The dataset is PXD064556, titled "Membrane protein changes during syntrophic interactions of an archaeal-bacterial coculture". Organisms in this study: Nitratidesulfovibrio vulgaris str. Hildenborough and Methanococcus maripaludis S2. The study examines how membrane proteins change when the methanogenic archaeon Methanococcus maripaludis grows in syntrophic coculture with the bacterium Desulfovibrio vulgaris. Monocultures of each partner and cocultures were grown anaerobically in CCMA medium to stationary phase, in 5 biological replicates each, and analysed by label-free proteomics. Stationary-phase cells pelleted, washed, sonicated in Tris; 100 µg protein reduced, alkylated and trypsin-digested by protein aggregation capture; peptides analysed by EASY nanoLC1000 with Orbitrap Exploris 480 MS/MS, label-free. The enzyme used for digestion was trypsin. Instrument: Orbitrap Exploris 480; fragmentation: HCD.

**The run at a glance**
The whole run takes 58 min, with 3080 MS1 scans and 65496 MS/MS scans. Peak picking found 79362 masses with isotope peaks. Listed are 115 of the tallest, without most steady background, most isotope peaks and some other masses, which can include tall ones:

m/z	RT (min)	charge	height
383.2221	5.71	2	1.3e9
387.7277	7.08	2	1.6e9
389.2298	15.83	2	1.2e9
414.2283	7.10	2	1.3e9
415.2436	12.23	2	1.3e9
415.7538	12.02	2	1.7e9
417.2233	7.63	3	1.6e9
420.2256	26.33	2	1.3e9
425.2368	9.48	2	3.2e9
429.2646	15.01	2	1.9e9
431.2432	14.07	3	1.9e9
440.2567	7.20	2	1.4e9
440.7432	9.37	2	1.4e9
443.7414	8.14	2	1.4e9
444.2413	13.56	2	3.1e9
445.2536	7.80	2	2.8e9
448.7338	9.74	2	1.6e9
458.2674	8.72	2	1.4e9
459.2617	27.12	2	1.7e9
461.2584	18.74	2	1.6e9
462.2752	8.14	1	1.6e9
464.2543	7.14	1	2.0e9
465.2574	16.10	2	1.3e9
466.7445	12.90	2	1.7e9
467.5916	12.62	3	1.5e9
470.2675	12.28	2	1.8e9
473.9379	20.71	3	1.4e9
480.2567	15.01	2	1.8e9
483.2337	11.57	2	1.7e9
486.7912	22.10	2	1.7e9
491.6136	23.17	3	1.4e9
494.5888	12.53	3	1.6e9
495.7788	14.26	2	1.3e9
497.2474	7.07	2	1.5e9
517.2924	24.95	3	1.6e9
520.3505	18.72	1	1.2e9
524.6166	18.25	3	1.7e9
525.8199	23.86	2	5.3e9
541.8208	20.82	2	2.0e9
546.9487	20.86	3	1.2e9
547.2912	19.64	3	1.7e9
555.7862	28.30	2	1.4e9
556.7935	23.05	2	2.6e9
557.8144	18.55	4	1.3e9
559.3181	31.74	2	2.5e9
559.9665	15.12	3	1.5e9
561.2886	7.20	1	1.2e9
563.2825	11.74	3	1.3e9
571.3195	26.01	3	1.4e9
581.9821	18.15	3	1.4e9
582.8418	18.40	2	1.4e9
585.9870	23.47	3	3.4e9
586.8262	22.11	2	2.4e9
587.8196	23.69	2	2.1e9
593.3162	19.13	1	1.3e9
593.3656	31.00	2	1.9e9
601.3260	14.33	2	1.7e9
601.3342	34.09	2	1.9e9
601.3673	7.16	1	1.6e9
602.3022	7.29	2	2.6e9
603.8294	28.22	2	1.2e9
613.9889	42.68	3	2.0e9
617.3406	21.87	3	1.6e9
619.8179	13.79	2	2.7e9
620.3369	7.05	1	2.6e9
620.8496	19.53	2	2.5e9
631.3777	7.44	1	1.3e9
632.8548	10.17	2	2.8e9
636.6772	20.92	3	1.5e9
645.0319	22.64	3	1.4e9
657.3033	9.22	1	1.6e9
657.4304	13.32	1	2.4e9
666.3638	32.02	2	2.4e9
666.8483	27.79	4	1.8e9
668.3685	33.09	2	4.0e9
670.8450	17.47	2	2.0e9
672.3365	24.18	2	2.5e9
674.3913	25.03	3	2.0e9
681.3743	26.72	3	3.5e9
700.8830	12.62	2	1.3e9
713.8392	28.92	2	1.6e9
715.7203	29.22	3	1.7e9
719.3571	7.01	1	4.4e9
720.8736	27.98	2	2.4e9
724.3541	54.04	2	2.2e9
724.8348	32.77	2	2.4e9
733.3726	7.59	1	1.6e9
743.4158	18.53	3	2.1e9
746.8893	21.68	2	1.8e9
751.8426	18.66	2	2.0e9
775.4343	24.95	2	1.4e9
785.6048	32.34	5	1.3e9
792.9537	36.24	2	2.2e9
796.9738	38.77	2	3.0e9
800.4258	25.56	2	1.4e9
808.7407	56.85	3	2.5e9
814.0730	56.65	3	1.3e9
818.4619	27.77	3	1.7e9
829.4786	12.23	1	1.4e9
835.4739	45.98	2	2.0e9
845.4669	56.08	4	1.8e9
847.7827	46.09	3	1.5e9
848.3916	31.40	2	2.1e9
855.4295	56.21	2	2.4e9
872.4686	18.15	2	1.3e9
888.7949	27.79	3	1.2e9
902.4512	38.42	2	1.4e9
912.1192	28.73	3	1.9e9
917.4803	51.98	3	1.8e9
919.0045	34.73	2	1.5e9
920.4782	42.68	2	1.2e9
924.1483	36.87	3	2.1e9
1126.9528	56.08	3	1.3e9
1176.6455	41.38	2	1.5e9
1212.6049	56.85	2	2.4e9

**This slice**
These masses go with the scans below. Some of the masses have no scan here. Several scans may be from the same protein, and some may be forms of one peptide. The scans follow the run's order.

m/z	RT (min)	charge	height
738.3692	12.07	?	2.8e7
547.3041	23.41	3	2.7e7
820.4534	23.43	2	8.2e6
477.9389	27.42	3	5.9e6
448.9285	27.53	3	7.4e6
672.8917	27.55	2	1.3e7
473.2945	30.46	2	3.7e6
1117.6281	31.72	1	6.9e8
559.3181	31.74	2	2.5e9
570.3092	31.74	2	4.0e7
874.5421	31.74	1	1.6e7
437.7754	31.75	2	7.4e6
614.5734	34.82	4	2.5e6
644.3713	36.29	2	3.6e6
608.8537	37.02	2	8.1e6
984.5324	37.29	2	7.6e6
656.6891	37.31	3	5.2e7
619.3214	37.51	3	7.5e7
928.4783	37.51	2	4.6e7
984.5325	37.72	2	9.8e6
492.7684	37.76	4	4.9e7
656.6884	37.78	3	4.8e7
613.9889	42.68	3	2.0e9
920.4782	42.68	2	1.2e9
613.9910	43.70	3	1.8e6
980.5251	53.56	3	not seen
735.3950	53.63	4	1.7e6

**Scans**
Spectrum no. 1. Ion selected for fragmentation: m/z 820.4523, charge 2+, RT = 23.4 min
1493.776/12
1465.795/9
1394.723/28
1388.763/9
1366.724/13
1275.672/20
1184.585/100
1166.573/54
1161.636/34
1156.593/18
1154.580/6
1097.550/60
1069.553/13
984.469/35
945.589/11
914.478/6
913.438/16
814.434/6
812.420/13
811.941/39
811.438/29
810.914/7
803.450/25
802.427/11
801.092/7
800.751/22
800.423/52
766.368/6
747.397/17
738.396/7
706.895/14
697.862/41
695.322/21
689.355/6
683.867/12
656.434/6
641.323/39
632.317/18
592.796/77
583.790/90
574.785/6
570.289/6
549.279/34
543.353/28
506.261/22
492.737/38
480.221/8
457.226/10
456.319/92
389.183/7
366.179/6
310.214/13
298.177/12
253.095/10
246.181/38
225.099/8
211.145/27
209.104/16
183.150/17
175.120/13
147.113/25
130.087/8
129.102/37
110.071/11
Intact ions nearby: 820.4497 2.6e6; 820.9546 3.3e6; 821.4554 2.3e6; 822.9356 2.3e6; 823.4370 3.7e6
Labelled peaks: 147.11 y1 +K, 246.18 y2 +V, 456.32 y4 +PL, 543.35 y5 +S, 656.43 y6 +L, 945.59 y9 +AFA, 209.10 b2 +AH, 695.32 b7, 766.37 b8 +A, 913.44 b9 +F, 984.47 b10 +A, 492.74 b10++, 1097.55 b11 +L, 549.28 b11++, 1184.59 b12 +S, 592.80 b12++, 641.32 b13++ +P, 1394.72 b14 +L, 697.86 b14++, 1493.78 b15 +V, 747.40 b15++, 129.10 y1-H2O, 130.09 y1-NH3, 1166.57 b12-H2O, 583.79 b12-H2O++, 632.32 b13-H2O++, 689.36 b14-NH3++, 738.40 b15-H2O++, 1069.55 a11, 1156.59 a12, 1366.72 a14, 1465.80 a15, 811.44 parent-H2O++, 811.94 parent-NH3++, 183.15 PL-CO internal, 211.15 PL internal, 225.10 HS internal, 298.18 LSP internal, 310.21 PLV internal, 110.07 Imm-H
Candidate sequences:
1. AHSARGDAFALSPLVK, 98%

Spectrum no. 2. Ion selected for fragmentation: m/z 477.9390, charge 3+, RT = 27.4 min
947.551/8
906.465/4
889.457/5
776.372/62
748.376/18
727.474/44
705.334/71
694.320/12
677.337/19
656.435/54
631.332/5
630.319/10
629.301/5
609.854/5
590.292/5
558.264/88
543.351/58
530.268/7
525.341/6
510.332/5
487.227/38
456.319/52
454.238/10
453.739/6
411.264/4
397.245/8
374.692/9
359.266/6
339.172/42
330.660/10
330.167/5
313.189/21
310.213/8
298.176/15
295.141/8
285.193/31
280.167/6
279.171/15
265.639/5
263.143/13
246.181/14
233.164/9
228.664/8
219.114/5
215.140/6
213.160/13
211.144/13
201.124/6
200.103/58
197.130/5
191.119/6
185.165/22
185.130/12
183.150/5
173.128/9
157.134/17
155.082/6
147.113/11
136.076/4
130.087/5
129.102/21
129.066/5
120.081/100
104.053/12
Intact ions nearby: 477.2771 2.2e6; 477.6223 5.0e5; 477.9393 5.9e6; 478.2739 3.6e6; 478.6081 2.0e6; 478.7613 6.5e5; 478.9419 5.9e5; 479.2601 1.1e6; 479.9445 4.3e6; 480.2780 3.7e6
Relative to scan 1, this peptide measures about 208.09 Da lighter. The peaks in common include scan 1's y1, y2, y4, y5 and y6. Moved by the same mass: that scan's b7 to 487.23 (b5 here), b8 to 558.26 (b6 here), b9 to 705.33 (b7 here), b10 to 776.37 (b8 here), b11 to 889.46 (b9 here).
Labelled peaks: 147.11 y1 +K, 246.18 y2 +V, 359.27 y3 +L, 456.32 y4 +P, 228.66 y4++, 543.35 y5 +S, 656.44 y6 +L, 727.47 y7 +A, 487.23 b5, 558.26 b6 +A, 705.33 b7 +F, 776.37 b8 +A, 889.46 b9 +L, 129.10 y1-H2O, 130.09 y1-NH3, 525.34 y5-H2O, 530.27 a6, 677.34 a7, 748.38 a8, 157.13 AL-CO internal, 173.13 LS-CO internal, 183.15 PL-CO internal, 185.13 AL internal, 185.17 LV-CO internal, 191.12 AF-CO internal, 201.12 LS internal, 211.14 PL internal, 213.16 LV internal, 219.11 AF internal, 280.17 LSP-H2O internal, 298.18 LSP internal, 310.21 PLV internal, 397.25 SPLV internal, 411.26 LSPL internal, 120.08 Imm-F
Candidate sequences:
1. SARGDAFALSPLVK, 99%

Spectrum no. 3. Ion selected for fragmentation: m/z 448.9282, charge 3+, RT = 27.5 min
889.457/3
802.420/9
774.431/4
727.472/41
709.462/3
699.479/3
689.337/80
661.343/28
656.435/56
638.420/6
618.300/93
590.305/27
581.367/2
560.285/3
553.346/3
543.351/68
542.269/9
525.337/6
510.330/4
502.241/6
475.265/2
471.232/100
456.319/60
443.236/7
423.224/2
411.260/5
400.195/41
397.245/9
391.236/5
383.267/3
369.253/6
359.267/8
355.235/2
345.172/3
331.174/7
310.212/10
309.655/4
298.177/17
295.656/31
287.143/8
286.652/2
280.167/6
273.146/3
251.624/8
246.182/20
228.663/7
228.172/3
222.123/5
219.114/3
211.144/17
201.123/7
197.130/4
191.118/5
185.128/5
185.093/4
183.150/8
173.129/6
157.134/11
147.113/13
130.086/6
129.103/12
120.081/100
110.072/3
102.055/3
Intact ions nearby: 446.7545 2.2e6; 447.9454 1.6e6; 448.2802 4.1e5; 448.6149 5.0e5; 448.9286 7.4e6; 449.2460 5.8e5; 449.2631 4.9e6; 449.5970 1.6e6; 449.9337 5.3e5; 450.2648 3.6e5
Compared with scan 2, this peptide measures about 87.03 Da lighter. Recurring here: scan 2's y1, y2, y3, y4, y4++, y5, y6 and y7. Shifted by that mass: scan 2's b5 to 400.20 (b4 here), b6 to 471.23 (b5 here), b7 to 618.30 (b6 here), b8 to 689.34 (b7 here), b9 to 802.42 (b8 here).
Labelled peaks: 147.11 y1 +K, 246.18 y2 +V, 359.27 y3 +L, 456.32 y4 +P, 228.66 y4++, 543.35 y5 +S, 656.44 y6 +L, 727.47 y7 +A, 400.20 b4, 471.23 b5 +A, 618.30 b6 +F, 309.66 b6++, 689.34 b7 +A, 345.17 b7++, 802.42 b8 +L, 889.46 b9 +S, 129.10 y1-H2O, 130.09 y1-NH3, 228.17 y2-H2O, 525.34 y5-H2O, 638.42 y6-H2O, 709.46 y7-H2O, 355.24 y7-H2O++, 443.24 a5, 590.31 a6, 661.34 a7, 774.43 a8, 157.13 AL-CO internal, 173.13 LS-CO internal, 183.15 PL-CO internal, 185.09 SP internal, 185.13 AL internal, 191.12 AF-CO internal, 201.12 LS internal, 211.14 PL internal, 219.11 AF internal, 280.17 LSP-H2O internal, 298.18 LSP internal, 310.21 PLV internal, 397.25 SPLV internal, 411.26 LSPL internal, 120.08 Imm-F
Candidate sequences:
1. ARGDAFALSPLVK, 99%

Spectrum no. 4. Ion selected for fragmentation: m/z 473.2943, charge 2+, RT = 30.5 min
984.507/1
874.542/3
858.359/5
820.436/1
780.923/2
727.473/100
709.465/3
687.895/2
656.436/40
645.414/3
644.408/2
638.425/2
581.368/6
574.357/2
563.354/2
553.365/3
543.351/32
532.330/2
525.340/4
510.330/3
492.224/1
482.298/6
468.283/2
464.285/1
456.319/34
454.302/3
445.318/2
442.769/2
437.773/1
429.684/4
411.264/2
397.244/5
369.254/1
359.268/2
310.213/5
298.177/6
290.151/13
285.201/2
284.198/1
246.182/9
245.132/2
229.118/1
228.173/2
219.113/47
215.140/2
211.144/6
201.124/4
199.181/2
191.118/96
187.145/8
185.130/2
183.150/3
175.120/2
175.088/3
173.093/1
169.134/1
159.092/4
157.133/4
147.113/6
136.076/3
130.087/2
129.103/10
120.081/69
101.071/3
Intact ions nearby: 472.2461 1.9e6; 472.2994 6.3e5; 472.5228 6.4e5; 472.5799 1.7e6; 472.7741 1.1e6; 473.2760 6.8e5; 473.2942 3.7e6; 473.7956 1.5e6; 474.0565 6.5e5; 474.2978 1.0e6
Against scan 3, the neutral mass is about 399.19 Da lighter. Recurring here: scan 3's y1, y2, y3, y4, y5, y6 and y7. Shifted by that mass: scan 3's b6 to 219.11 (b2 here), b7 to 290.15 (b3 here).
Labelled peaks: 147.11 y1 +K, 246.18 y2 +V, 359.27 y3 +L, 456.32 y4 +P, 543.35 y5 +S, 656.44 y6 +L, 727.47 y7 +A, 874.54 y8 +F, 437.77 y8++, 219.11 b2 +AF, 290.15 b3 +A, 129.10 y1-H2O, 130.09 y1-NH3, 228.17 y2-H2O, 525.34 y5-H2O, 638.43 y6-H2O, 709.47 y7-H2O, 191.12 a2, 464.29 parent-H2O++, 157.13 AL-CO internal, 183.15 PL-CO internal, 185.13 AL internal, 201.12 LS internal, 211.14 PL internal, 298.18 LSP internal, 310.21 PLV internal, 397.24 SPLV internal, 411.26 LSPL internal, 120.08 Imm-F
Candidate sequences:
1. AFALSPLVK, 99%

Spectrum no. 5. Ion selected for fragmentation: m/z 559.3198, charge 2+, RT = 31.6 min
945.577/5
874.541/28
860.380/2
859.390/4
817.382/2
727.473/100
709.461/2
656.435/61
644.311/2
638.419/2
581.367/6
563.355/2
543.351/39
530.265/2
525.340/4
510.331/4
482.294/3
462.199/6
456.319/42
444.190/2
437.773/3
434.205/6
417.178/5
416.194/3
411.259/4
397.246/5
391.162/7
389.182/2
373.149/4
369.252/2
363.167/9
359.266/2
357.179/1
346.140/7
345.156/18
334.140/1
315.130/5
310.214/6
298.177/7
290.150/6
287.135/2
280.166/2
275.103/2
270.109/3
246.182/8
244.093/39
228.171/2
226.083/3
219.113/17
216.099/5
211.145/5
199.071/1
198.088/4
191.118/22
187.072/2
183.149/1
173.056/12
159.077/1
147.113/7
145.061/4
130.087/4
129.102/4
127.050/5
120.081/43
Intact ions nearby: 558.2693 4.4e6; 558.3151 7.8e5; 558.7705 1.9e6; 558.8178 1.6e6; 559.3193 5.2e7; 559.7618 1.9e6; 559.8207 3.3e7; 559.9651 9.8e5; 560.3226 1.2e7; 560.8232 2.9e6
Against scan 4, the neutral mass is about 172.05 Da heavier. Recurring here: scan 4's y2, y3, y4, y5, y6, y7, y8 and y8++. Shifted by that mass: that scan's b2 to 391.16 (b4 here), b3 to 462.20 (b5 here).
Labelled peaks: 147.11 y1 +K, 246.18 y2 +V, 359.27 y3 +L, 456.32 y4 +P, 543.35 y5 +S, 656.44 y6 +L, 727.47 y7 +A, 874.54 y8 +F, 437.77 y8++, 945.58 y9 +A, 173.06 b2 +GD, 244.09 b3 +A, 391.16 b4 +F, 462.20 b5 +A, 129.10 y1-H2O, 130.09 y1-NH3, 228.17 y2-H2O, 525.34 y5-H2O, 638.42 y6-H2O, 709.46 y7-H2O, 226.08 b3-H2O, 373.15 b4-H2O, 444.19 b5-H2O, 644.31 b7-H2O, 145.06 a2, 216.10 a3, 363.17 a4, 434.21 a5, 159.08 DA-CO internal, 183.15 PL-CO internal, 187.07 DA internal, 191.12 AF-CO internal, 211.15 PL internal, 219.11 AF internal, 280.17 LSP-H2O internal, 290.15 AFA internal, 298.18 LSP internal, 310.21 PLV internal, 334.14 DAF internal, 397.25 SPLV internal, 411.26 LSPL internal, 120.08 Imm-F
Candidate sequences:
1. GDAFALSPLVK, 99%

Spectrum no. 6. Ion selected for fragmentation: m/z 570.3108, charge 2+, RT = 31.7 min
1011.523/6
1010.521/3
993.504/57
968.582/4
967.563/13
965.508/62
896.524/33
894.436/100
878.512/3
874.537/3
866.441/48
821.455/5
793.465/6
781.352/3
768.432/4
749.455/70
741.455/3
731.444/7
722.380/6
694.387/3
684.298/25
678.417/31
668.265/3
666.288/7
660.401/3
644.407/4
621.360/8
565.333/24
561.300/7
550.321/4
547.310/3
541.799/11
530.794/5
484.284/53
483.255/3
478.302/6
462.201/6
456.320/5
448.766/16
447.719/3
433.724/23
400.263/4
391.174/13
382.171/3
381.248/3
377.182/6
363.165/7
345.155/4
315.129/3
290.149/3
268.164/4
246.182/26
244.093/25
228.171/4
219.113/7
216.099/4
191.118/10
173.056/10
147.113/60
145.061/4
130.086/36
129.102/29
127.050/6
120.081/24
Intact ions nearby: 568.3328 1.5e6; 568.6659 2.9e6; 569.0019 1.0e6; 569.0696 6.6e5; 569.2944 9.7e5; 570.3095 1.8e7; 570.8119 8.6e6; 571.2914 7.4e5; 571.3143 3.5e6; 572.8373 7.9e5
Labelled peaks: none made
Candidate sequences: not identified

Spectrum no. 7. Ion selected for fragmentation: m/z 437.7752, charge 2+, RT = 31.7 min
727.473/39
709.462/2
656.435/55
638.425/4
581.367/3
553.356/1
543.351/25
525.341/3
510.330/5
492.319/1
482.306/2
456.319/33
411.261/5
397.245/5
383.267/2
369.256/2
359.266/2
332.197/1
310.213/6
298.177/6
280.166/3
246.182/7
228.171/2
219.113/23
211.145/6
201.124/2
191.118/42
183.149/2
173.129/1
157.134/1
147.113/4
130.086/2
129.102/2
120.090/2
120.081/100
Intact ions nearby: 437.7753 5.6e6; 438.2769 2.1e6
Relative to scan 4, the neutral mass is about 71.04 Da lighter. Shared peaks include that scan's y1, y2, y3, y4, y5, y6 and y7. Shifted by that mass: that scan's b3 to 219.11 (b2 here).
Labelled peaks: 147.11 y1 +K, 246.18 y2 +V, 359.27 y3 +L, 456.32 y4 +P, 543.35 y5 +S, 656.44 y6 +L, 727.47 y7 +A, 219.11 b2 +FA, 332.20 b3 +L, 129.10 y1-H2O, 130.09 y1-NH3, 228.17 y2-H2O, 525.34 y5-H2O, 638.43 y6-H2O, 709.46 y7-H2O, 191.12 a2, 173.13 LS-CO internal, 183.15 PL-CO internal, 201.12 LS internal, 211.15 PL internal, 280.17 LSP-H2O internal, 298.18 LSP internal, 310.21 PLV internal, 397.25 SPLV internal, 411.26 LSPL internal, 120.08 Imm-F
Candidate sequences:
1. FALSPLVK, 99%

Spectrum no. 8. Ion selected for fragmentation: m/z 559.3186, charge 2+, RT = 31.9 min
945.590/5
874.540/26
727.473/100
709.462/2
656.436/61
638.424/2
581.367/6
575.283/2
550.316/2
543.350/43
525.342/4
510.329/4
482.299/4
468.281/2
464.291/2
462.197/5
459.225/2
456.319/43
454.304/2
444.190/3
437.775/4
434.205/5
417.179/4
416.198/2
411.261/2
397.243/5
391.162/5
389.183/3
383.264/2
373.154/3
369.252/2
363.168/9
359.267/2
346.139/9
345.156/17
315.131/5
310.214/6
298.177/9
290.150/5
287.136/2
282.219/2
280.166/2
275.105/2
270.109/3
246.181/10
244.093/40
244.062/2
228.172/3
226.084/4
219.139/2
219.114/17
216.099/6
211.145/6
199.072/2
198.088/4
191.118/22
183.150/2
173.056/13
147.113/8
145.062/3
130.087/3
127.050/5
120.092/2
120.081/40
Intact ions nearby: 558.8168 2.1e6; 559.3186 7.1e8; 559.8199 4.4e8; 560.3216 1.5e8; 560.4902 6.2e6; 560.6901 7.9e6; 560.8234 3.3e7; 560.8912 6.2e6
Same precursor as scan 5 and at about the same time. Recurring here: that scan's y2, y3, y4, y5, y6, y7, y8 and y8++.
Labelled peaks: 147.11 y1 +K, 246.18 y2 +V, 359.27 y3 +L, 456.32 y4 +P, 543.35 y5 +S, 656.44 y6 +L, 727.47 y7 +A, 874.54 y8 +F, 437.78 y8++, 173.06 b2 +GD, 244.09 b3 +A, 391.16 b4 +F, 462.20 b5 +A, 575.28 b6 +L, 130.09 y1-NH3, 228.17 y2-H2O, 525.34 y5-H2O, 638.42 y6-H2O, 709.46 y7-H2O, 464.29 y9-H2O++, 226.08 b3-H2O, 373.15 b4-H2O, 444.19 b5-H2O, 145.06 a2, 216.10 a3, 363.17 a4, 434.21 a5, 550.32 parent-H2O++, 183.15 PL-CO internal, 191.12 AF-CO internal, 211.15 PL internal, 219.11 AF internal, 280.17 LSP-H2O internal, 290.15 AFA internal, 298.18 LSP internal, 310.21 PLV internal, 397.24 SPLV internal, 411.26 LSPL internal, 120.08 Imm-F
Candidate sequences:
1. GDAFALSPLVK, 99%

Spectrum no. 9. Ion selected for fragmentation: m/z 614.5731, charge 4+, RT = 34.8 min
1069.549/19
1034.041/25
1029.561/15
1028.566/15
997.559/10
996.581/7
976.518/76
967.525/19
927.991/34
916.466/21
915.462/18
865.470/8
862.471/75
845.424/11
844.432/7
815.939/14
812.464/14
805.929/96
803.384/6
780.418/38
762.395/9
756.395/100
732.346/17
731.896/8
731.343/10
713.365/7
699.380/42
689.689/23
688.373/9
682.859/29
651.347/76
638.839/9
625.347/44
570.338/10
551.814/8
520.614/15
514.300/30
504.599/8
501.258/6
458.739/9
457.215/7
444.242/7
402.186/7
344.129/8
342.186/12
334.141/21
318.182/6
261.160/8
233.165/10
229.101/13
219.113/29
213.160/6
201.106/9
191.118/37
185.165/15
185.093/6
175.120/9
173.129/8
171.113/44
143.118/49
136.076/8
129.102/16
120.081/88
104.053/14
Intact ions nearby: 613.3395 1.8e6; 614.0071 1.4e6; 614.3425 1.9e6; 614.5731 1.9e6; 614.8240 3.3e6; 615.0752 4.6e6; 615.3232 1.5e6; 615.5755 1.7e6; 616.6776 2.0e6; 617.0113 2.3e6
Labelled peaks: 175.12 y1 +R, 551.81 y9++, 625.35 y10++ +F, 682.86 y11++ +D, 756.40 y12++ +F, 504.60 y12+++, 805.93 y13++ +V, 862.47 y14++ +L, 927.99 y15++ +M, 976.52 y16++ +P, 651.35 y16+++, 1034.04 y17++ +D, 689.69 y17+++, 1069.55 y18++ +A, 713.37 y18+++, 762.40 y19+++ +F, 171.11 b2 +VA, 318.18 b3 +F, 732.35 b7, 845.42 b8 +L, 143.12 a2, 185.17 LV-CO internal, 191.12 AF-CO internal, 201.11 PM-CO internal, 213.16 LV internal, 219.11 AF internal, 229.10 PM internal, 334.14 FAD internal, 342.19 PML internal, 344.13 DPM internal, 457.22 DPML internal, 104.05 Imm-M, 120.08 Imm-F
Candidate sequences:
1. VAFADPMLVFDFSKPRKEMAR, 99%

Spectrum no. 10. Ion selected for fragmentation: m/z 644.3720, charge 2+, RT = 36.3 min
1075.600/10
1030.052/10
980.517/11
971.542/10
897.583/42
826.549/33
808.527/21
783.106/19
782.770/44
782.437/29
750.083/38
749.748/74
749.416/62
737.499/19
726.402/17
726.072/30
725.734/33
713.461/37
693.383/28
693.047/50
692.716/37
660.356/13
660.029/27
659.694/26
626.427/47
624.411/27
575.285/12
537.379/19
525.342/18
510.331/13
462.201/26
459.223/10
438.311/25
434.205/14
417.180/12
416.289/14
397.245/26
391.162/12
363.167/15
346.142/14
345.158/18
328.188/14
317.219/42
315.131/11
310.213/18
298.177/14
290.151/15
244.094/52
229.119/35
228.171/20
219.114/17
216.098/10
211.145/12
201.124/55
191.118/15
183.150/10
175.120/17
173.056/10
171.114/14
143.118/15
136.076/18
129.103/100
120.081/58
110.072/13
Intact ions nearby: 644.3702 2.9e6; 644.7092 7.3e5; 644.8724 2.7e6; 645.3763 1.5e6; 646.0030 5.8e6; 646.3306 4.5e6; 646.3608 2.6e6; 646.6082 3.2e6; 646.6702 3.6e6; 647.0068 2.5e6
Against scan 5, this peptide measures about 170.10 Da heavier. Shared peaks include that scan's b2, b3, b4 and b5. Shifted by that mass: that scan's y1 to 317.22 (y3 here), y2 to 416.29 (y4 here), y4 to 626.43 (y6 here), y5 to 713.46 (y7 here), y6 to 826.55 (y8 here).
Labelled peaks: 317.22 y3 +KVA, 416.29 y4 +V, 626.43 y6 +PL, 713.46 y7 +S, 826.55 y8 +L, 897.58 y9 +A, 173.06 b2 +GD, 244.09 b3 +A, 391.16 b4 +F, 462.20 b5 +A, 575.29 b6 +L, 171.11 y2-H2O, 808.53 y8-H2O, 216.10 a3, 363.17 a4, 434.21 a5, 290.15 AFA internal, 298.18 LSP internal, 310.21 PLV internal, 397.25 SPLV internal, 438.31 PLVK internal, 537.38 PLVKV internal, 120.08 Imm-F
Candidate sequences:
1. GDAFALSPLVKVA, 99%

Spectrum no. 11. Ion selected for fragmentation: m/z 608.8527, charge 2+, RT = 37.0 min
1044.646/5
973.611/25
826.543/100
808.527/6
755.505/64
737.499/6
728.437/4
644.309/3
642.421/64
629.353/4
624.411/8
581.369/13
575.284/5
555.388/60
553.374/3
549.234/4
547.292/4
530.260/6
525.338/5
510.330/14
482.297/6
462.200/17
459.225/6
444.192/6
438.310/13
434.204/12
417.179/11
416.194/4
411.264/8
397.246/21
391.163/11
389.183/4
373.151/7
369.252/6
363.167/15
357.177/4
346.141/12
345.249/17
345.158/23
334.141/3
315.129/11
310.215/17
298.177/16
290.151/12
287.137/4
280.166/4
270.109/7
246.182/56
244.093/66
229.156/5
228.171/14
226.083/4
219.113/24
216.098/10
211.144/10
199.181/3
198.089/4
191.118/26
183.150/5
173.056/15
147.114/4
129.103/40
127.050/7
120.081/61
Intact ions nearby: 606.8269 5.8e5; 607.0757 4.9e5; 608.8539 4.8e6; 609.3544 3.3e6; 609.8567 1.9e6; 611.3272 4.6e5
Compared with scan 10, the neutral mass is about 71.04 Da lighter. Shared peaks include that scan's b2, b3, b4, b5 and b6. Shifted by that mass: scan 10's y3 to 246.18 (y2 here), y4 to 345.25 (y3 here), y6 to 555.39 (y5 here), y7 to 642.42 (y6 here), y8 to 755.51 (y7 here).
Labelled peaks: 246.18 y2 +KV, 345.25 y3 +V, 555.39 y5 +PL, 642.42 y6 +S, 755.51 y7 +L, 826.54 y8 +A, 973.61 y9 +F, 1044.65 y10 +A, 173.06 b2 +GD, 244.09 b3 +A, 391.16 b4 +F, 462.20 b5 +A, 575.28 b6 +L, 228.17 y2-H2O, 229.16 y2-NH3, 624.41 y6-H2O, 737.50 y7-H2O, 369.25 y7-H2O++, 808.53 y8-H2O, 226.08 b3-H2O, 373.15 b4-H2O, 444.19 b5-H2O, 644.31 b7-H2O, 216.10 a3, 363.17 a4, 434.20 a5, 547.29 a6, 183.15 PL-CO internal, 191.12 AF-CO internal, 211.14 PL internal, 219.11 AF internal, 280.17 LSP-H2O internal, 290.15 AFA internal, 298.18 LSP internal, 310.22 PLV internal, 334.14 DAF internal, 397.25 SPLV internal, 411.26 LSPL internal, 438.31 PLVK internal, 120.08 Imm-F
Candidate sequences:
1. GDAFALSPLVKV, 99%

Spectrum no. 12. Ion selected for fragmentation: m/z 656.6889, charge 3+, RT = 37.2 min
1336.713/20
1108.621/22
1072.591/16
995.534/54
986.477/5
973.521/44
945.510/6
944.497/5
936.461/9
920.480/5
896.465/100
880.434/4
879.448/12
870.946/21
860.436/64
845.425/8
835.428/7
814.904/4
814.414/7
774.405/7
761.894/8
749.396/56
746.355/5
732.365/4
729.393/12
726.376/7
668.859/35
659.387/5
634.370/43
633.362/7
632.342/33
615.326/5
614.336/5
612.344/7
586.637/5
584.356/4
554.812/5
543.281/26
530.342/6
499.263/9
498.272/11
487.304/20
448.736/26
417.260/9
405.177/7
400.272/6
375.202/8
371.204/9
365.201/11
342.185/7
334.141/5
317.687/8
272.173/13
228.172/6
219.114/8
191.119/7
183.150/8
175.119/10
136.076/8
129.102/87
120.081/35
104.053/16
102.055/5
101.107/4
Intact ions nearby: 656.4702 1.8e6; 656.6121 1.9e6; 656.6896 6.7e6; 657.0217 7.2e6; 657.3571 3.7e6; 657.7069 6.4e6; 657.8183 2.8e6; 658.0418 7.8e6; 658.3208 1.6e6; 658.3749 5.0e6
Labelled peaks: 175.12 y1 +R, 272.17 y2 +P, 400.27 y3 +K, 487.30 y4 +S, 634.37 y5 +F, 317.69 y5++, 749.40 y6 +D, 375.20 y6++, 896.47 y7 +F, 448.74 y7++, 995.53 y8 +V, 498.27 y8++, 1108.62 y9 +L, 554.81 y9++, 1336.71 y11 +PM, 668.86 y11++, 726.38 y12++ +D, 761.89 y13++ +A, 835.43 y14++ +F, 870.95 y15++ +A, 920.48 y16++ +V, 228.17 b2 +KV, 632.34 b6, 729.39 b7 +P, 365.20 b7++, 860.44 b8 +M, 973.52 b9 +L, 1072.59 b10 +V, 732.37 y6-NH3, 614.34 b6-H2O, 101.11 a1, 191.12 AF-CO internal, 219.11 AF internal, 334.14 FAD internal, 342.19 PML internal, 405.18 AFAD internal, 104.05 Imm-M, 120.08 Imm-F
Candidate sequences:
1. KVAFADPMLVFDFSKPR, 99%

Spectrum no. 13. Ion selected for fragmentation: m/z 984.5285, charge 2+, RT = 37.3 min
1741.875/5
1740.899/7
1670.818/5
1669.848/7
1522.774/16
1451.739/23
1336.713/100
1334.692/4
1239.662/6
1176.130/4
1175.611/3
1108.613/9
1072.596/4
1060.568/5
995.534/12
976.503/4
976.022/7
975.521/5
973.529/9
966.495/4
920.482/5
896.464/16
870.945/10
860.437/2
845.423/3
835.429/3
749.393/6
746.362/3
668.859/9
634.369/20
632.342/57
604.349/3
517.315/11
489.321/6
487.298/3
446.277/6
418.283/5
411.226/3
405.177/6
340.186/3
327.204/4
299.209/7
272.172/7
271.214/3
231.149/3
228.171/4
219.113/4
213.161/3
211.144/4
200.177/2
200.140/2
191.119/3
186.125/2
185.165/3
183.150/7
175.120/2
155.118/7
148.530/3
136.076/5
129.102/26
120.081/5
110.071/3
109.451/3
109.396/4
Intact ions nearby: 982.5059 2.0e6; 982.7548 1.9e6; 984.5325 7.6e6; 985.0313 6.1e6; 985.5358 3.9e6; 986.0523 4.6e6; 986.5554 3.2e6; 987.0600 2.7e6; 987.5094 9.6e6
The same neutral mass as scan 12, at another charge and at about the same time. The peaks in common include that scan's y7, y8, y9, y11, y11++, y14++, y15++ and y16++.
Labelled peaks: 175.12 y1 +R, 272.17 y2 +P, 487.30 y4 +SK, 634.37 y5 +F, 749.39 y6 +D, 896.46 y7 +F, 995.53 y8 +V, 1108.61 y9 +L, 1239.66 y10 +M, 1336.71 y11 +P, 668.86 y11++, 1451.74 y12 +D, 1522.77 y13 +A, 1669.85 y14 +F, 835.43 y14++, 1740.90 y15 +A, 870.95 y15++, 920.48 y16++ +V, 228.17 b2 +KV, 299.21 b3 +A, 446.28 b4 +F, 517.32 b5 +A, 632.34 b6 +D, 860.44 b8 +PM, 973.53 b9 +L, 1072.60 b10 +V, 1334.69 b12 +FD, 211.14 b2-NH3, 200.18 a2, 271.21 a3, 418.28 a4, 489.32 a5, 604.35 a6, 975.52 parent-H2O++, 976.02 parent-NH3++, 185.17 LV-CO internal, 191.12 AF-CO internal, 213.16 LV internal, 219.11 AF internal, 405.18 AFAD internal, 120.08 Imm-F
Candidate sequences:
1. KVAFADPMLVFDFSKPR, 99%

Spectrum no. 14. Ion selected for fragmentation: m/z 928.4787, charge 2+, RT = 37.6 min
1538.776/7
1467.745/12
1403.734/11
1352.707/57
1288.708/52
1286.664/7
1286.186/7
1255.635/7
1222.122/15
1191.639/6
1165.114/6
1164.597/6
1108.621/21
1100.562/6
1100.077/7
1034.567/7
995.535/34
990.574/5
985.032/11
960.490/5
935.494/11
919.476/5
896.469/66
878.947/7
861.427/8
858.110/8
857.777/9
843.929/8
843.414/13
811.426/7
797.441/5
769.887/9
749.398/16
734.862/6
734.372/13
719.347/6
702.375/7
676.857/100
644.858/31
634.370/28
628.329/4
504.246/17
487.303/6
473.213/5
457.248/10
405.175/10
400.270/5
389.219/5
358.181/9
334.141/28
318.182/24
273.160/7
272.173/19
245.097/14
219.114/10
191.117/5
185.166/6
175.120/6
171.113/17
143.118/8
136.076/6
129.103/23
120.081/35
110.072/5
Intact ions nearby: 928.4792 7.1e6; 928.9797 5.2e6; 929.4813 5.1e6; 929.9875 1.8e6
Against scan 13, the neutral mass is about 112.10 Da lighter. Recurring here: that scan's y1, y2, y4, y5, y6, y7, y8 and y9. Shifted by that mass: that scan's b9 to 861.43 (b8 here), b10 to 960.49 (b9 here).
Labelled peaks: 175.12 y1 +R, 272.17 y2 +P, 400.27 y3 +K, 487.30 y4 +S, 634.37 y5 +F, 749.40 y6 +D, 896.47 y7 +F, 995.54 y8 +V, 1108.62 y9 +L, 628.33 y10++ +M(+15.99), 1352.71 y11 +P, 676.86 y11++, 1467.75 y12 +D, 734.37 y12++, 1538.78 y13 +A, 769.89 y13++, 878.95 y15++ +AF, 171.11 b2 +VA, 318.18 b3 +F, 389.22 b4 +A, 504.25 b5 +D, 861.43 b8 +PM(+15.99)L, 960.49 b9 +V, 1288.71 y11-CH4SO, 644.86 y11-CH4SO++, 1403.73 y12-CH4SO, 702.38 y12-CH4SO++, 143.12 a2, 919.48 parent-H2O++, 191.12 AF-CO internal, 219.11 AF internal, 245.10 PM(+15.99) internal, 334.14 FAD internal, 358.18 PM(+15.99)L internal, 457.25 PM(+15.99)LV internal, 719.35 PM(+15.99)LVFD internal, 120.08 Imm-F
Candidate sequences:
1. VAFADPM(+15.99)LVFDFSKPR, 99%

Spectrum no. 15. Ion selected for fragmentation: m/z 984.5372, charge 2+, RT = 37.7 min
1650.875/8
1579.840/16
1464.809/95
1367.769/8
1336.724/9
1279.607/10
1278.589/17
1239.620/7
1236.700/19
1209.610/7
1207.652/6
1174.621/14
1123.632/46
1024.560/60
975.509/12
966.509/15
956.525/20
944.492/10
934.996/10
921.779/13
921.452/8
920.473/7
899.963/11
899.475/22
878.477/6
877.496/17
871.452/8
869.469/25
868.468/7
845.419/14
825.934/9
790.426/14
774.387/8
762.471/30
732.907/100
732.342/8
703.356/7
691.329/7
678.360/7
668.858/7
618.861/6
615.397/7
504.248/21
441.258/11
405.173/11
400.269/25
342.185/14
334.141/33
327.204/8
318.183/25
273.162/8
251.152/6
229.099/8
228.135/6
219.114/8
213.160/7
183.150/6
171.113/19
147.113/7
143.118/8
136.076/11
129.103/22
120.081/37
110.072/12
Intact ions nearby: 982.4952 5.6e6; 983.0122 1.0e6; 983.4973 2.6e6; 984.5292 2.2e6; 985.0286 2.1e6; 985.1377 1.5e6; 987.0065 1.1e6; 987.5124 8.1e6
Compared with scan 9, the neutral mass is about 487.20 Da lighter. The peaks in common include scan 9's b2, b3, b7 and b8. Moved by the same mass, divided by the ion's charge: that scan's y14++ to 618.86 (y10++ here), y16++ to 732.91 (y12++ here), y17++ to 790.43 (y13++ here), y18++ to 825.93 (y14++ here).
Labelled peaks: 147.11 y1 +K, 400.27 y3 +PR, 615.40 y5 +SK, 762.47 y6 +F, 877.50 y7 +D, 1024.56 y8 +F, 1123.63 y9 +V, 618.86 y10++ +L, 1367.77 y11 +M, 1464.81 y12 +P, 732.91 y12++, 1579.84 y13 +D, 790.43 y13++, 1650.88 y14 +A, 825.93 y14++, 899.48 y15++ +F, 935.00 y16++ +A, 171.11 b2 +VA, 318.18 b3 +F, 504.25 b5 +AD, 732.34 b7 +PM, 845.42 b8 +L, 944.49 b9 +V, 129.10 y1-H2O, 143.12 a2, 213.16 LV internal, 219.11 AF internal, 334.14 FAD internal, 342.19 PML internal, 441.26 PMLV internal, 703.36 PMLVFD internal, 120.08 Imm-F
Candidate sequences:
1. VAFADPMLVFDFSKPRK, 90%

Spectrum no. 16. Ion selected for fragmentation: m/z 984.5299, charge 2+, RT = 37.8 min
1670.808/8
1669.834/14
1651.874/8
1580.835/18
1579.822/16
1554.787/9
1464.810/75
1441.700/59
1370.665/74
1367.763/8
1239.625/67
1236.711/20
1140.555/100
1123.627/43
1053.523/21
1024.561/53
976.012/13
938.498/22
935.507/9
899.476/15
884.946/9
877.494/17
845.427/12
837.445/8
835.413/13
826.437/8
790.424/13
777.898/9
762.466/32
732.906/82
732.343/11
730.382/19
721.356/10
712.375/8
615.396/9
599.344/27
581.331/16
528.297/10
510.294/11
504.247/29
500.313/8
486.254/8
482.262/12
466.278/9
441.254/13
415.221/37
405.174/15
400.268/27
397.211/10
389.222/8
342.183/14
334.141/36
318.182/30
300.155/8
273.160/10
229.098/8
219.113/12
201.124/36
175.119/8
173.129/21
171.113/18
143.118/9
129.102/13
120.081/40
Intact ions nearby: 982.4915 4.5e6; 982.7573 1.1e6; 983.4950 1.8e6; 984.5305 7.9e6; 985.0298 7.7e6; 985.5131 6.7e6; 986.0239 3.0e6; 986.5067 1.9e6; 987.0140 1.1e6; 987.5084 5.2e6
The same precursor as scan 15 and at about the same time. Shared peaks include scan 15's y7, y8, y9, y11, y12, y12++, y13++ and y15++.
Labelled peaks: 400.27 y3 +PRK, 615.40 y5 +SK, 762.47 y6 +F, 877.49 y7 +D, 1024.56 y8 +F, 1123.63 y9 +V, 1236.71 y10 +L, 1367.76 y11 +M, 1464.81 y12 +P, 732.91 y12++, 790.42 y13++ +D, 899.48 y15++ +FA, 171.11 b2 +VA, 318.18 b3 +F, 389.22 b4 +A, 504.25 b5 +D, 732.34 b7 +PM, 845.43 b8 +L, 129.10 y1-H2O, 143.12 a2, 976.01 parent-NH3++, 219.11 AF internal, 334.14 FAD internal, 342.18 PML internal, 441.25 PMLV internal, 120.08 Imm-F
Candidate sequences:
1. VAFADPMLVFDFSKPRK, 99%

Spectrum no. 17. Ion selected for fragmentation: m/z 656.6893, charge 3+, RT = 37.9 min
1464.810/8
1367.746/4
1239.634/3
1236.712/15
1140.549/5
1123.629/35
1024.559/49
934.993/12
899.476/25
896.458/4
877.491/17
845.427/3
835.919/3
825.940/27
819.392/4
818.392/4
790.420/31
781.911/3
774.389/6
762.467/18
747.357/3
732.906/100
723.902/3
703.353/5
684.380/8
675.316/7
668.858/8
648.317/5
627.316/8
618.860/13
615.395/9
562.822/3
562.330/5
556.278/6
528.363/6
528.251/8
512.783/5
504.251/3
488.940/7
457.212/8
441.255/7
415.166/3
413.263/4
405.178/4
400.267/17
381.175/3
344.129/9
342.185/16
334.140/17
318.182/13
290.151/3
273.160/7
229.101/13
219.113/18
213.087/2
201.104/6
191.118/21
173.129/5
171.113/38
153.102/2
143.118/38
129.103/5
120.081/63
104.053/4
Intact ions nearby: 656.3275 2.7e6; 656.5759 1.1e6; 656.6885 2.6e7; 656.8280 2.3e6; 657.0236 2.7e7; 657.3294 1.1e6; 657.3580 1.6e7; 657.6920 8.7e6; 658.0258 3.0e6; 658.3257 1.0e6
Same neutral mass as scan 16, at another charge and at about the same time. Recurring here: scan 16's y8, y9, y10, y11, y12, y12++, y13++ and y15++.
Labelled peaks: 400.27 y3 +PRK, 528.36 y4 +K, 615.40 y5 +S, 762.47 y6 +F, 877.49 y7 +D, 1024.56 y8 +F, 512.78 y8++, 1123.63 y9 +V, 1236.71 y10 +L, 618.86 y10++, 1367.75 y11 +M, 684.38 y11++, 1464.81 y12 +P, 732.91 y12++, 790.42 y13++ +D, 825.94 y14++ +A, 899.48 y15++ +F, 934.99 y16++ +A, 171.11 b2 +VA, 318.18 b3 +F, 504.25 b5 +AD, 845.43 b8 +PML, 129.10 y1-H2O, 723.90 y12-H2O++, 781.91 y13-NH3++, 153.10 b2-H2O, 143.12 a2, 191.12 AF-CO internal, 201.10 PM-CO internal, 213.09 DP internal, 219.11 AF internal, 229.10 PM internal, 290.15 AFA internal, 334.14 FAD internal, 342.19 PML internal, 344.13 DPM internal, 405.18 AFAD internal, 415.17 ADPM internal, 441.26 PMLV internal, 457.21 DPML internal, 703.35 PMLVFD internal, 104.05 Imm-M, 120.08 Imm-F
Candidate sequences:
1. VAFADPMLVFDFSKPRK, 99%

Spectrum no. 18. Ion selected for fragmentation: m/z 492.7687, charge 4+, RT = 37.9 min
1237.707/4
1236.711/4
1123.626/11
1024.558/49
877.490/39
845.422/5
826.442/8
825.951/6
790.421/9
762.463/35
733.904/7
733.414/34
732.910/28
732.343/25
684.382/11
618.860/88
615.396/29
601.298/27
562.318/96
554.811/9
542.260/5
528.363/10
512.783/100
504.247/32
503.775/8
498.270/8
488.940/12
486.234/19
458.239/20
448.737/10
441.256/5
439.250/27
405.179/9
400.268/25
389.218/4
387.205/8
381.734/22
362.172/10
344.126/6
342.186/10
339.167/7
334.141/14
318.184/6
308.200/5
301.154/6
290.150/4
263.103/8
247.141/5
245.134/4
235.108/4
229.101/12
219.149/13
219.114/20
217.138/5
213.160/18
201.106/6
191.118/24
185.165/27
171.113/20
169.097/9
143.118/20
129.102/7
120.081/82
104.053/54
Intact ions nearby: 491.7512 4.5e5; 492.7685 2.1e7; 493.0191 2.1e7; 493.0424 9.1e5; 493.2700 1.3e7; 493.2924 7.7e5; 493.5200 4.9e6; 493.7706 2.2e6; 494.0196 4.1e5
The same neutral mass as scan 17, in a different charge state and at about the same time. Shared peaks include scan 17's y8, y8++, y9, y10, y10++, y11++, y12++ and y13++.
Labelled peaks: 400.27 y3 +PRK, 528.36 y4 +K, 615.40 y5 +S, 308.20 y5++, 762.46 y6 +F, 381.73 y6++, 877.49 y7 +D, 439.25 y7++, 1024.56 y8 +F, 512.78 y8++, 1123.63 y9 +V, 562.32 y9++, 1236.71 y10 +L, 618.86 y10++, 684.38 y11++ +M, 732.91 y12++ +P, 488.94 y12+++, 790.42 y13++ +D, 171.11 b2 +VA, 318.18 b3 +F, 389.22 b4 +A, 504.25 b5 +D, 601.30 b6 +P, 732.34 b7 +M, 845.42 b8 +L, 129.10 y1-H2O, 503.78 y8-H2O++, 486.23 b5-H2O, 143.12 a2, 185.17 LV-CO internal, 191.12 AF-CO internal, 201.11 PM-CO internal, 213.16 LV internal, 217.14 ML-CO internal, 219.11 AF internal, 229.10 PM internal, 235.11 FS internal, 245.13 ML internal, 263.10 FD internal, 290.15 AFA internal, 334.14 FAD internal, 342.19 PML internal, 344.13 DPM internal, 362.17 VFD internal, 405.18 AFAD internal, 441.26 PMLV internal, 104.05 Imm-M, 120.08 Imm-F, 733.41 y12++ iso1, 1237.71 y10 iso1
Candidate sequences:
1. VAFADPMLVFDFSKPRK, 99%

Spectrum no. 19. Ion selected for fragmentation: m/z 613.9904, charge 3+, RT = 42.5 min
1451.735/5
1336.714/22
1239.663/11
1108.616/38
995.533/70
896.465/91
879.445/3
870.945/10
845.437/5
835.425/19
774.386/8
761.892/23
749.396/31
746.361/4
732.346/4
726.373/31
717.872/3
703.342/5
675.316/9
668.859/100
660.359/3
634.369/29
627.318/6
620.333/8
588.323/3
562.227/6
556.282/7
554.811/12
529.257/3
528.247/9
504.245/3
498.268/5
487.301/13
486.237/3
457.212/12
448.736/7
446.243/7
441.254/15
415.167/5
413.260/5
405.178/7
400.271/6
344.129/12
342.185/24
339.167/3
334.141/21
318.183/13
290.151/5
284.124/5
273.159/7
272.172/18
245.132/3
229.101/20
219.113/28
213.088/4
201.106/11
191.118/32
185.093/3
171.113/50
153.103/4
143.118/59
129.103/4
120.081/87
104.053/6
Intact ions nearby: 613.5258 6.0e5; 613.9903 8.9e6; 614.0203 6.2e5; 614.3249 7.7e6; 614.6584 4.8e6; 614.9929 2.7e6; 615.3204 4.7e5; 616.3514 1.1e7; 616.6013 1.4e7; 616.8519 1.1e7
Relative to scan 14, this peptide measures about 15.99 Da lighter. Shared peaks include scan 14's y2, y3, y4, y5, y6, y7, y8 and y9. Moved by the same mass, divided by the ion's charge: scan 14's y10++ to 620.33, y11 to 1336.71, y11++ to 668.86, y12 to 1451.74, y12++ to 726.37.
Labelled peaks: 272.17 y2 +PR, 400.27 y3 +K, 487.30 y4 +S, 634.37 y5 +F, 749.40 y6 +D, 896.47 y7 +F, 448.74 y7++, 995.53 y8 +V, 498.27 y8++, 1108.62 y9 +L, 554.81 y9++, 1239.66 y10 +M, 620.33 y10++, 1336.71 y11 +P, 668.86 y11++, 1451.74 y12 +D, 726.37 y12++, 761.89 y13++ +A, 835.43 y14++ +F, 870.95 y15++ +A, 171.11 b2 +VA, 318.18 b3 +F, 504.25 b5 +AD, 732.35 b7 +PM, 879.45 y7-NH3, 153.10 b2-H2O, 486.24 b5-H2O, 143.12 a2, 185.09 DP-CO internal, 191.12 AF-CO internal, 201.11 PM-CO internal, 213.09 DP internal, 219.11 AF internal, 229.10 PM internal, 245.13 ML internal, 284.12 ADP internal, 290.15 AFA internal, 334.14 FAD internal, 342.19 PML internal, 344.13 DPM internal, 405.18 AFAD internal, 415.17 ADPM internal, 441.25 PMLV internal, 457.21 DPML internal, 588.32 PMLVF internal, 104.05 Imm-M, 120.08 Imm-F
Candidate sequences:
1. VAFADPMLVFDFSKPR, 99%

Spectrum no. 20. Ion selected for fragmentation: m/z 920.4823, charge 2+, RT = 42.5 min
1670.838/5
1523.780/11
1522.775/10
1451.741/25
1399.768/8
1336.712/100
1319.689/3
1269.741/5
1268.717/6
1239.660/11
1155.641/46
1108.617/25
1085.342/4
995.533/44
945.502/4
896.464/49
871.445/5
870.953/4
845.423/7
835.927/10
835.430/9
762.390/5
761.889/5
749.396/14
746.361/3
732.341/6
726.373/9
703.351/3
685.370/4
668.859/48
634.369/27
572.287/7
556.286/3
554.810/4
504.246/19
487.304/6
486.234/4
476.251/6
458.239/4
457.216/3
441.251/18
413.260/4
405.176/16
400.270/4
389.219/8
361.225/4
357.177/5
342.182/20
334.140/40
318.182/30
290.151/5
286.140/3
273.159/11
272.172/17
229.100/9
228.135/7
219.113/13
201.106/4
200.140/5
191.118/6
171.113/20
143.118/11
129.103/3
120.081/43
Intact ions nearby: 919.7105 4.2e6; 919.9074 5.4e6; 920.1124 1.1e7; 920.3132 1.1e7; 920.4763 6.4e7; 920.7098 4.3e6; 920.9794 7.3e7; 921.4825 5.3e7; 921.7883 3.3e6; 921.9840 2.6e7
Same neutral mass as scan 19, at another charge and at about the same time. Recurring here: that scan's y9++, y10, y11, y11++, y12, y12++, y13++ and y14++.
Labelled peaks: 272.17 y2 +PR, 400.27 y3 +K, 487.30 y4 +S, 634.37 y5 +F, 749.40 y6 +D, 896.46 y7 +F, 995.53 y8 +V, 1108.62 y9 +L, 554.81 y9++, 1239.66 y10 +M, 1336.71 y11 +P, 668.86 y11++, 1451.74 y12 +D, 726.37 y12++, 1522.78 y13 +A, 761.89 y13++, 835.43 y14++ +F, 171.11 b2 +VA, 318.18 b3 +F, 389.22 b4 +A, 504.25 b5 +D, 732.34 b7 +PM, 845.42 b8 +L, 1319.69 y11-NH3, 486.23 b5-H2O, 143.12 a2, 361.23 a4, 476.25 a5, 191.12 AF-CO internal, 201.11 PM-CO internal, 219.11 AF internal, 229.10 PM internal, 290.15 AFA internal, 334.14 FAD internal, 405.18 AFAD internal, 441.25 PMLV internal, 457.22 DPML internal, 703.35 PMLVFD internal, 120.08 Imm-F, 762.39 y13++ iso1, 835.93 y14++ iso1, 1523.78 y13 iso1
Candidate sequences:
1. VAFADPMLVFDFSKPR, 99%
Probable co-eluting peptide: NINVMIPLVTNVDEIR, 2+, precursor 920.51. Ions: 228.14 b2, 572.29 b5, 685.37 b6, 945.50 y8, 1155.64 y10, 1268.72 y11, 1399.77 y12

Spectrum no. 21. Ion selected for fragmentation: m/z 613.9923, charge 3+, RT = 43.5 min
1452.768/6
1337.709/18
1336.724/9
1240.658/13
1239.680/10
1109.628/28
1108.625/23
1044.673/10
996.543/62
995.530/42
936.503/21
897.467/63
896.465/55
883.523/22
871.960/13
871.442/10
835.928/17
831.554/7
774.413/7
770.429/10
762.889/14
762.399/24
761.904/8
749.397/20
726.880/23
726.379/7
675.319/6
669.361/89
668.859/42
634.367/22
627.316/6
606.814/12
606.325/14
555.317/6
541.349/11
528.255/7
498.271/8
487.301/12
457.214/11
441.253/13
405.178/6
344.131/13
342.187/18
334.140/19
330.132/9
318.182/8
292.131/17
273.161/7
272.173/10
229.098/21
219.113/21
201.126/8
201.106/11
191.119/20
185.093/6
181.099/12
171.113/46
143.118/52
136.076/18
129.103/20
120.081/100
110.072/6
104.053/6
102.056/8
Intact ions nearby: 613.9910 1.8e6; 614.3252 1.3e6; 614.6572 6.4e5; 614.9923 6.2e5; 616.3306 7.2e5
The same neutral mass as scan 20, in a different charge state. Recurring here: that scan's y7, y8, y9, y10, y11, y11++, y12++ and y13++.
Labelled peaks: 272.17 y2 +PR, 487.30 y4 +SK, 634.37 y5 +F, 749.40 y6 +D, 896.47 y7 +F, 995.53 y8 +V, 498.27 y8++, 1108.63 y9 +L, 1239.68 y10 +M, 1336.72 y11 +P, 668.86 y11++, 726.38 y12++ +D, 761.90 y13++ +A, 171.11 b2 +VA, 318.18 b3 +F, 143.12 a2, 334.14 FAD internal, 342.19 PML internal, 344.13 DPM internal, 405.18 AFAD internal, 441.25 PMLV internal, 457.21 DPML internal, 104.05 Imm-M, 120.08 Imm-F, 897.47 y7 iso1, 1109.63 y9 iso1
Candidate sequences:
1. VAFADPMLVFDFSKPR, 99%

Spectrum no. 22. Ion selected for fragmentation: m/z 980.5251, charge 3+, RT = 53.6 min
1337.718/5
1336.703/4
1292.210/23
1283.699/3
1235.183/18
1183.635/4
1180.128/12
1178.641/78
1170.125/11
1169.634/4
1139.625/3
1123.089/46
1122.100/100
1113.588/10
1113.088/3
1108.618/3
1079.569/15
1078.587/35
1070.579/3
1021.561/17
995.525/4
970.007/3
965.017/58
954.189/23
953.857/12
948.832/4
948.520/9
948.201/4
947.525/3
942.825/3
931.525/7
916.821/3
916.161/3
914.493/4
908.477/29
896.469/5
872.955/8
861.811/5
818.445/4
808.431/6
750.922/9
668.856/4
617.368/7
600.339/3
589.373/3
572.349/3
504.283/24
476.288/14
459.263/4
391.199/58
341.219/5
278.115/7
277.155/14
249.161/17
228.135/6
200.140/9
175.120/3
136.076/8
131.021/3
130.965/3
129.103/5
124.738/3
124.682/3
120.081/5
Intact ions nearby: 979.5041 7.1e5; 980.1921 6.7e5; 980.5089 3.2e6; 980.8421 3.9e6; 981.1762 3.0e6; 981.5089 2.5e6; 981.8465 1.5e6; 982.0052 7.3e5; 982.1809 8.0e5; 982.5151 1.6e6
Labelled peaks: 175.12 y1 +R, 896.47 y7, 995.53 y8 +V, 1108.62 y9 +L, 1336.70 y11 +PM, 668.86 y11++, 120.08 Imm-F
Candidate sequences:
1. GDAFALSPLVKVAFADPMLVFDFSKPR at M+1, 45%

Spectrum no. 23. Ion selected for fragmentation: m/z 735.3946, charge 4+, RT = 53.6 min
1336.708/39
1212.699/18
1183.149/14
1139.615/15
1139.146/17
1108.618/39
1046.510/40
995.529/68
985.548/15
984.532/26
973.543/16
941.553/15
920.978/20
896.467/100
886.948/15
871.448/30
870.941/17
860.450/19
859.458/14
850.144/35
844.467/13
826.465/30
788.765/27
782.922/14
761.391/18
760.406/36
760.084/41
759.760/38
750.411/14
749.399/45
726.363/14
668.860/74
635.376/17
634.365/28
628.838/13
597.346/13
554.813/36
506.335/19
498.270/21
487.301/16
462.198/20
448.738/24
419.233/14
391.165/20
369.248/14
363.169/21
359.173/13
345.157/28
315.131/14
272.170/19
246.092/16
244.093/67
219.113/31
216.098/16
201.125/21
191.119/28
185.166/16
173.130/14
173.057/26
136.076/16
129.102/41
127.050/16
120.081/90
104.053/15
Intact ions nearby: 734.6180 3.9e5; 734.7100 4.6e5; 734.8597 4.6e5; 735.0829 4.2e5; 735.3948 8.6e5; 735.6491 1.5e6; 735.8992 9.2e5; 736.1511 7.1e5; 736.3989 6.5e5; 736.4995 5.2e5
Relative to scan 12, this peptide measures about 970.50 Da heavier. The peaks in common include that scan's y8, y8++, y9, y9++, y11, y11++, y12++ and y15++.
Labelled peaks: 272.17 y2 +PR, 487.30 y4 +SK, 634.37 y5 +F, 749.40 y6 +D, 896.47 y7 +F, 448.74 y7++, 995.53 y8 +V, 498.27 y8++, 1108.62 y9 +L, 554.81 y9++, 1336.71 y11 +PM, 668.86 y11++, 726.36 y12++ +D, 870.94 y15++ +AFA, 984.53 y17++ +KV, 1139.15 y20++ +PLV, 759.76 y20+++, 788.77 y21+++ +S, 826.47 y22+++ +L, 850.14 y23+++ +A, 173.06 b2 +GD, 244.09 b3 +A, 391.17 b4 +F, 462.20 b5 +A, 635.38 b13++, 216.10 a3, 363.17 a4, 173.13 LS-CO internal, 191.12 AF-CO internal, 201.13 LS internal, 219.11 AF internal, 419.23 FALS internal, 104.05 Imm-M, 120.08 Imm-F, 871.45 y15++ iso1
Candidate sequences:
1. GDAFALSPLVKVAFADPMLVFDFSKPR, 99%

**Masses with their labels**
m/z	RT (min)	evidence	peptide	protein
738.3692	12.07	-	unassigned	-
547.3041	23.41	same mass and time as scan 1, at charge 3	AHSARGDAFALSPLVK	mcrA
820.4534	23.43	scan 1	AHSARGDAFALSPLVK	mcrA
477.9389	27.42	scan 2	SARGDAFALSPLVK	mcrA
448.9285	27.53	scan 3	ARGDAFALSPLVK	mcrA
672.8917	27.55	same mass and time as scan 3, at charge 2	ARGDAFALSPLVK	mcrA
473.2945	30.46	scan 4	AFALSPLVK	mcrA
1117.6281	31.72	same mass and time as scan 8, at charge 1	GDAFALSPLVK	mcrA
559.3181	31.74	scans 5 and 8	GDAFALSPLVK	mcrA
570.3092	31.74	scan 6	unassigned	-
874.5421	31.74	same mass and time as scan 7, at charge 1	FALSPLVK	mcrA
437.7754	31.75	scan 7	FALSPLVK	mcrA
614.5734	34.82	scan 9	VAFADPMLVFDFSKPRKEMAR	mcrA
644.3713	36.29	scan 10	GDAFALSPLVKVA	mcrA
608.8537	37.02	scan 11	GDAFALSPLVKV	mcrA
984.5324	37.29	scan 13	KVAFADPMLVFDFSKPR	mcrA
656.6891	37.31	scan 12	KVAFADPMLVFDFSKPR	mcrA
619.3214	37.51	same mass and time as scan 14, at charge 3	VAFADPM(+15.99)LVFDFSKPR	mcrA
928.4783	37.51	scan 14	VAFADPM(+15.99)LVFDFSKPR	mcrA
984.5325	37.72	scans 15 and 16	VAFADPMLVFDFSKPRK	mcrA
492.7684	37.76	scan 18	VAFADPMLVFDFSKPRK	mcrA
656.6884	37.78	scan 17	VAFADPMLVFDFSKPRK	mcrA
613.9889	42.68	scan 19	VAFADPMLVFDFSKPR	mcrA
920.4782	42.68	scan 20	VAFADPMLVFDFSKPR	mcrA
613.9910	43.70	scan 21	VAFADPMLVFDFSKPR	mcrA
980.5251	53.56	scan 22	GDAFALSPLVKVAFADPMLVFDFSKPR at M+1 (only a guess)	mcrA, if the peptide is right
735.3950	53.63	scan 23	GDAFALSPLVKVAFADPMLVFDFSKPR	mcrA

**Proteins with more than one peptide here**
- Scans 1, 2, 3, 4, 5, 7, 8, 9, 10, 11, 12, 13, 14, 15, 16, 17, 18, 19, 20, 21 and 23: 13 peptides of Methyl-coenzyme M reductase subunit alpha (mcrA, Q6LWZ5). These scans cover residues 498-534 of its 553 residues. Scan 22 may belong here too.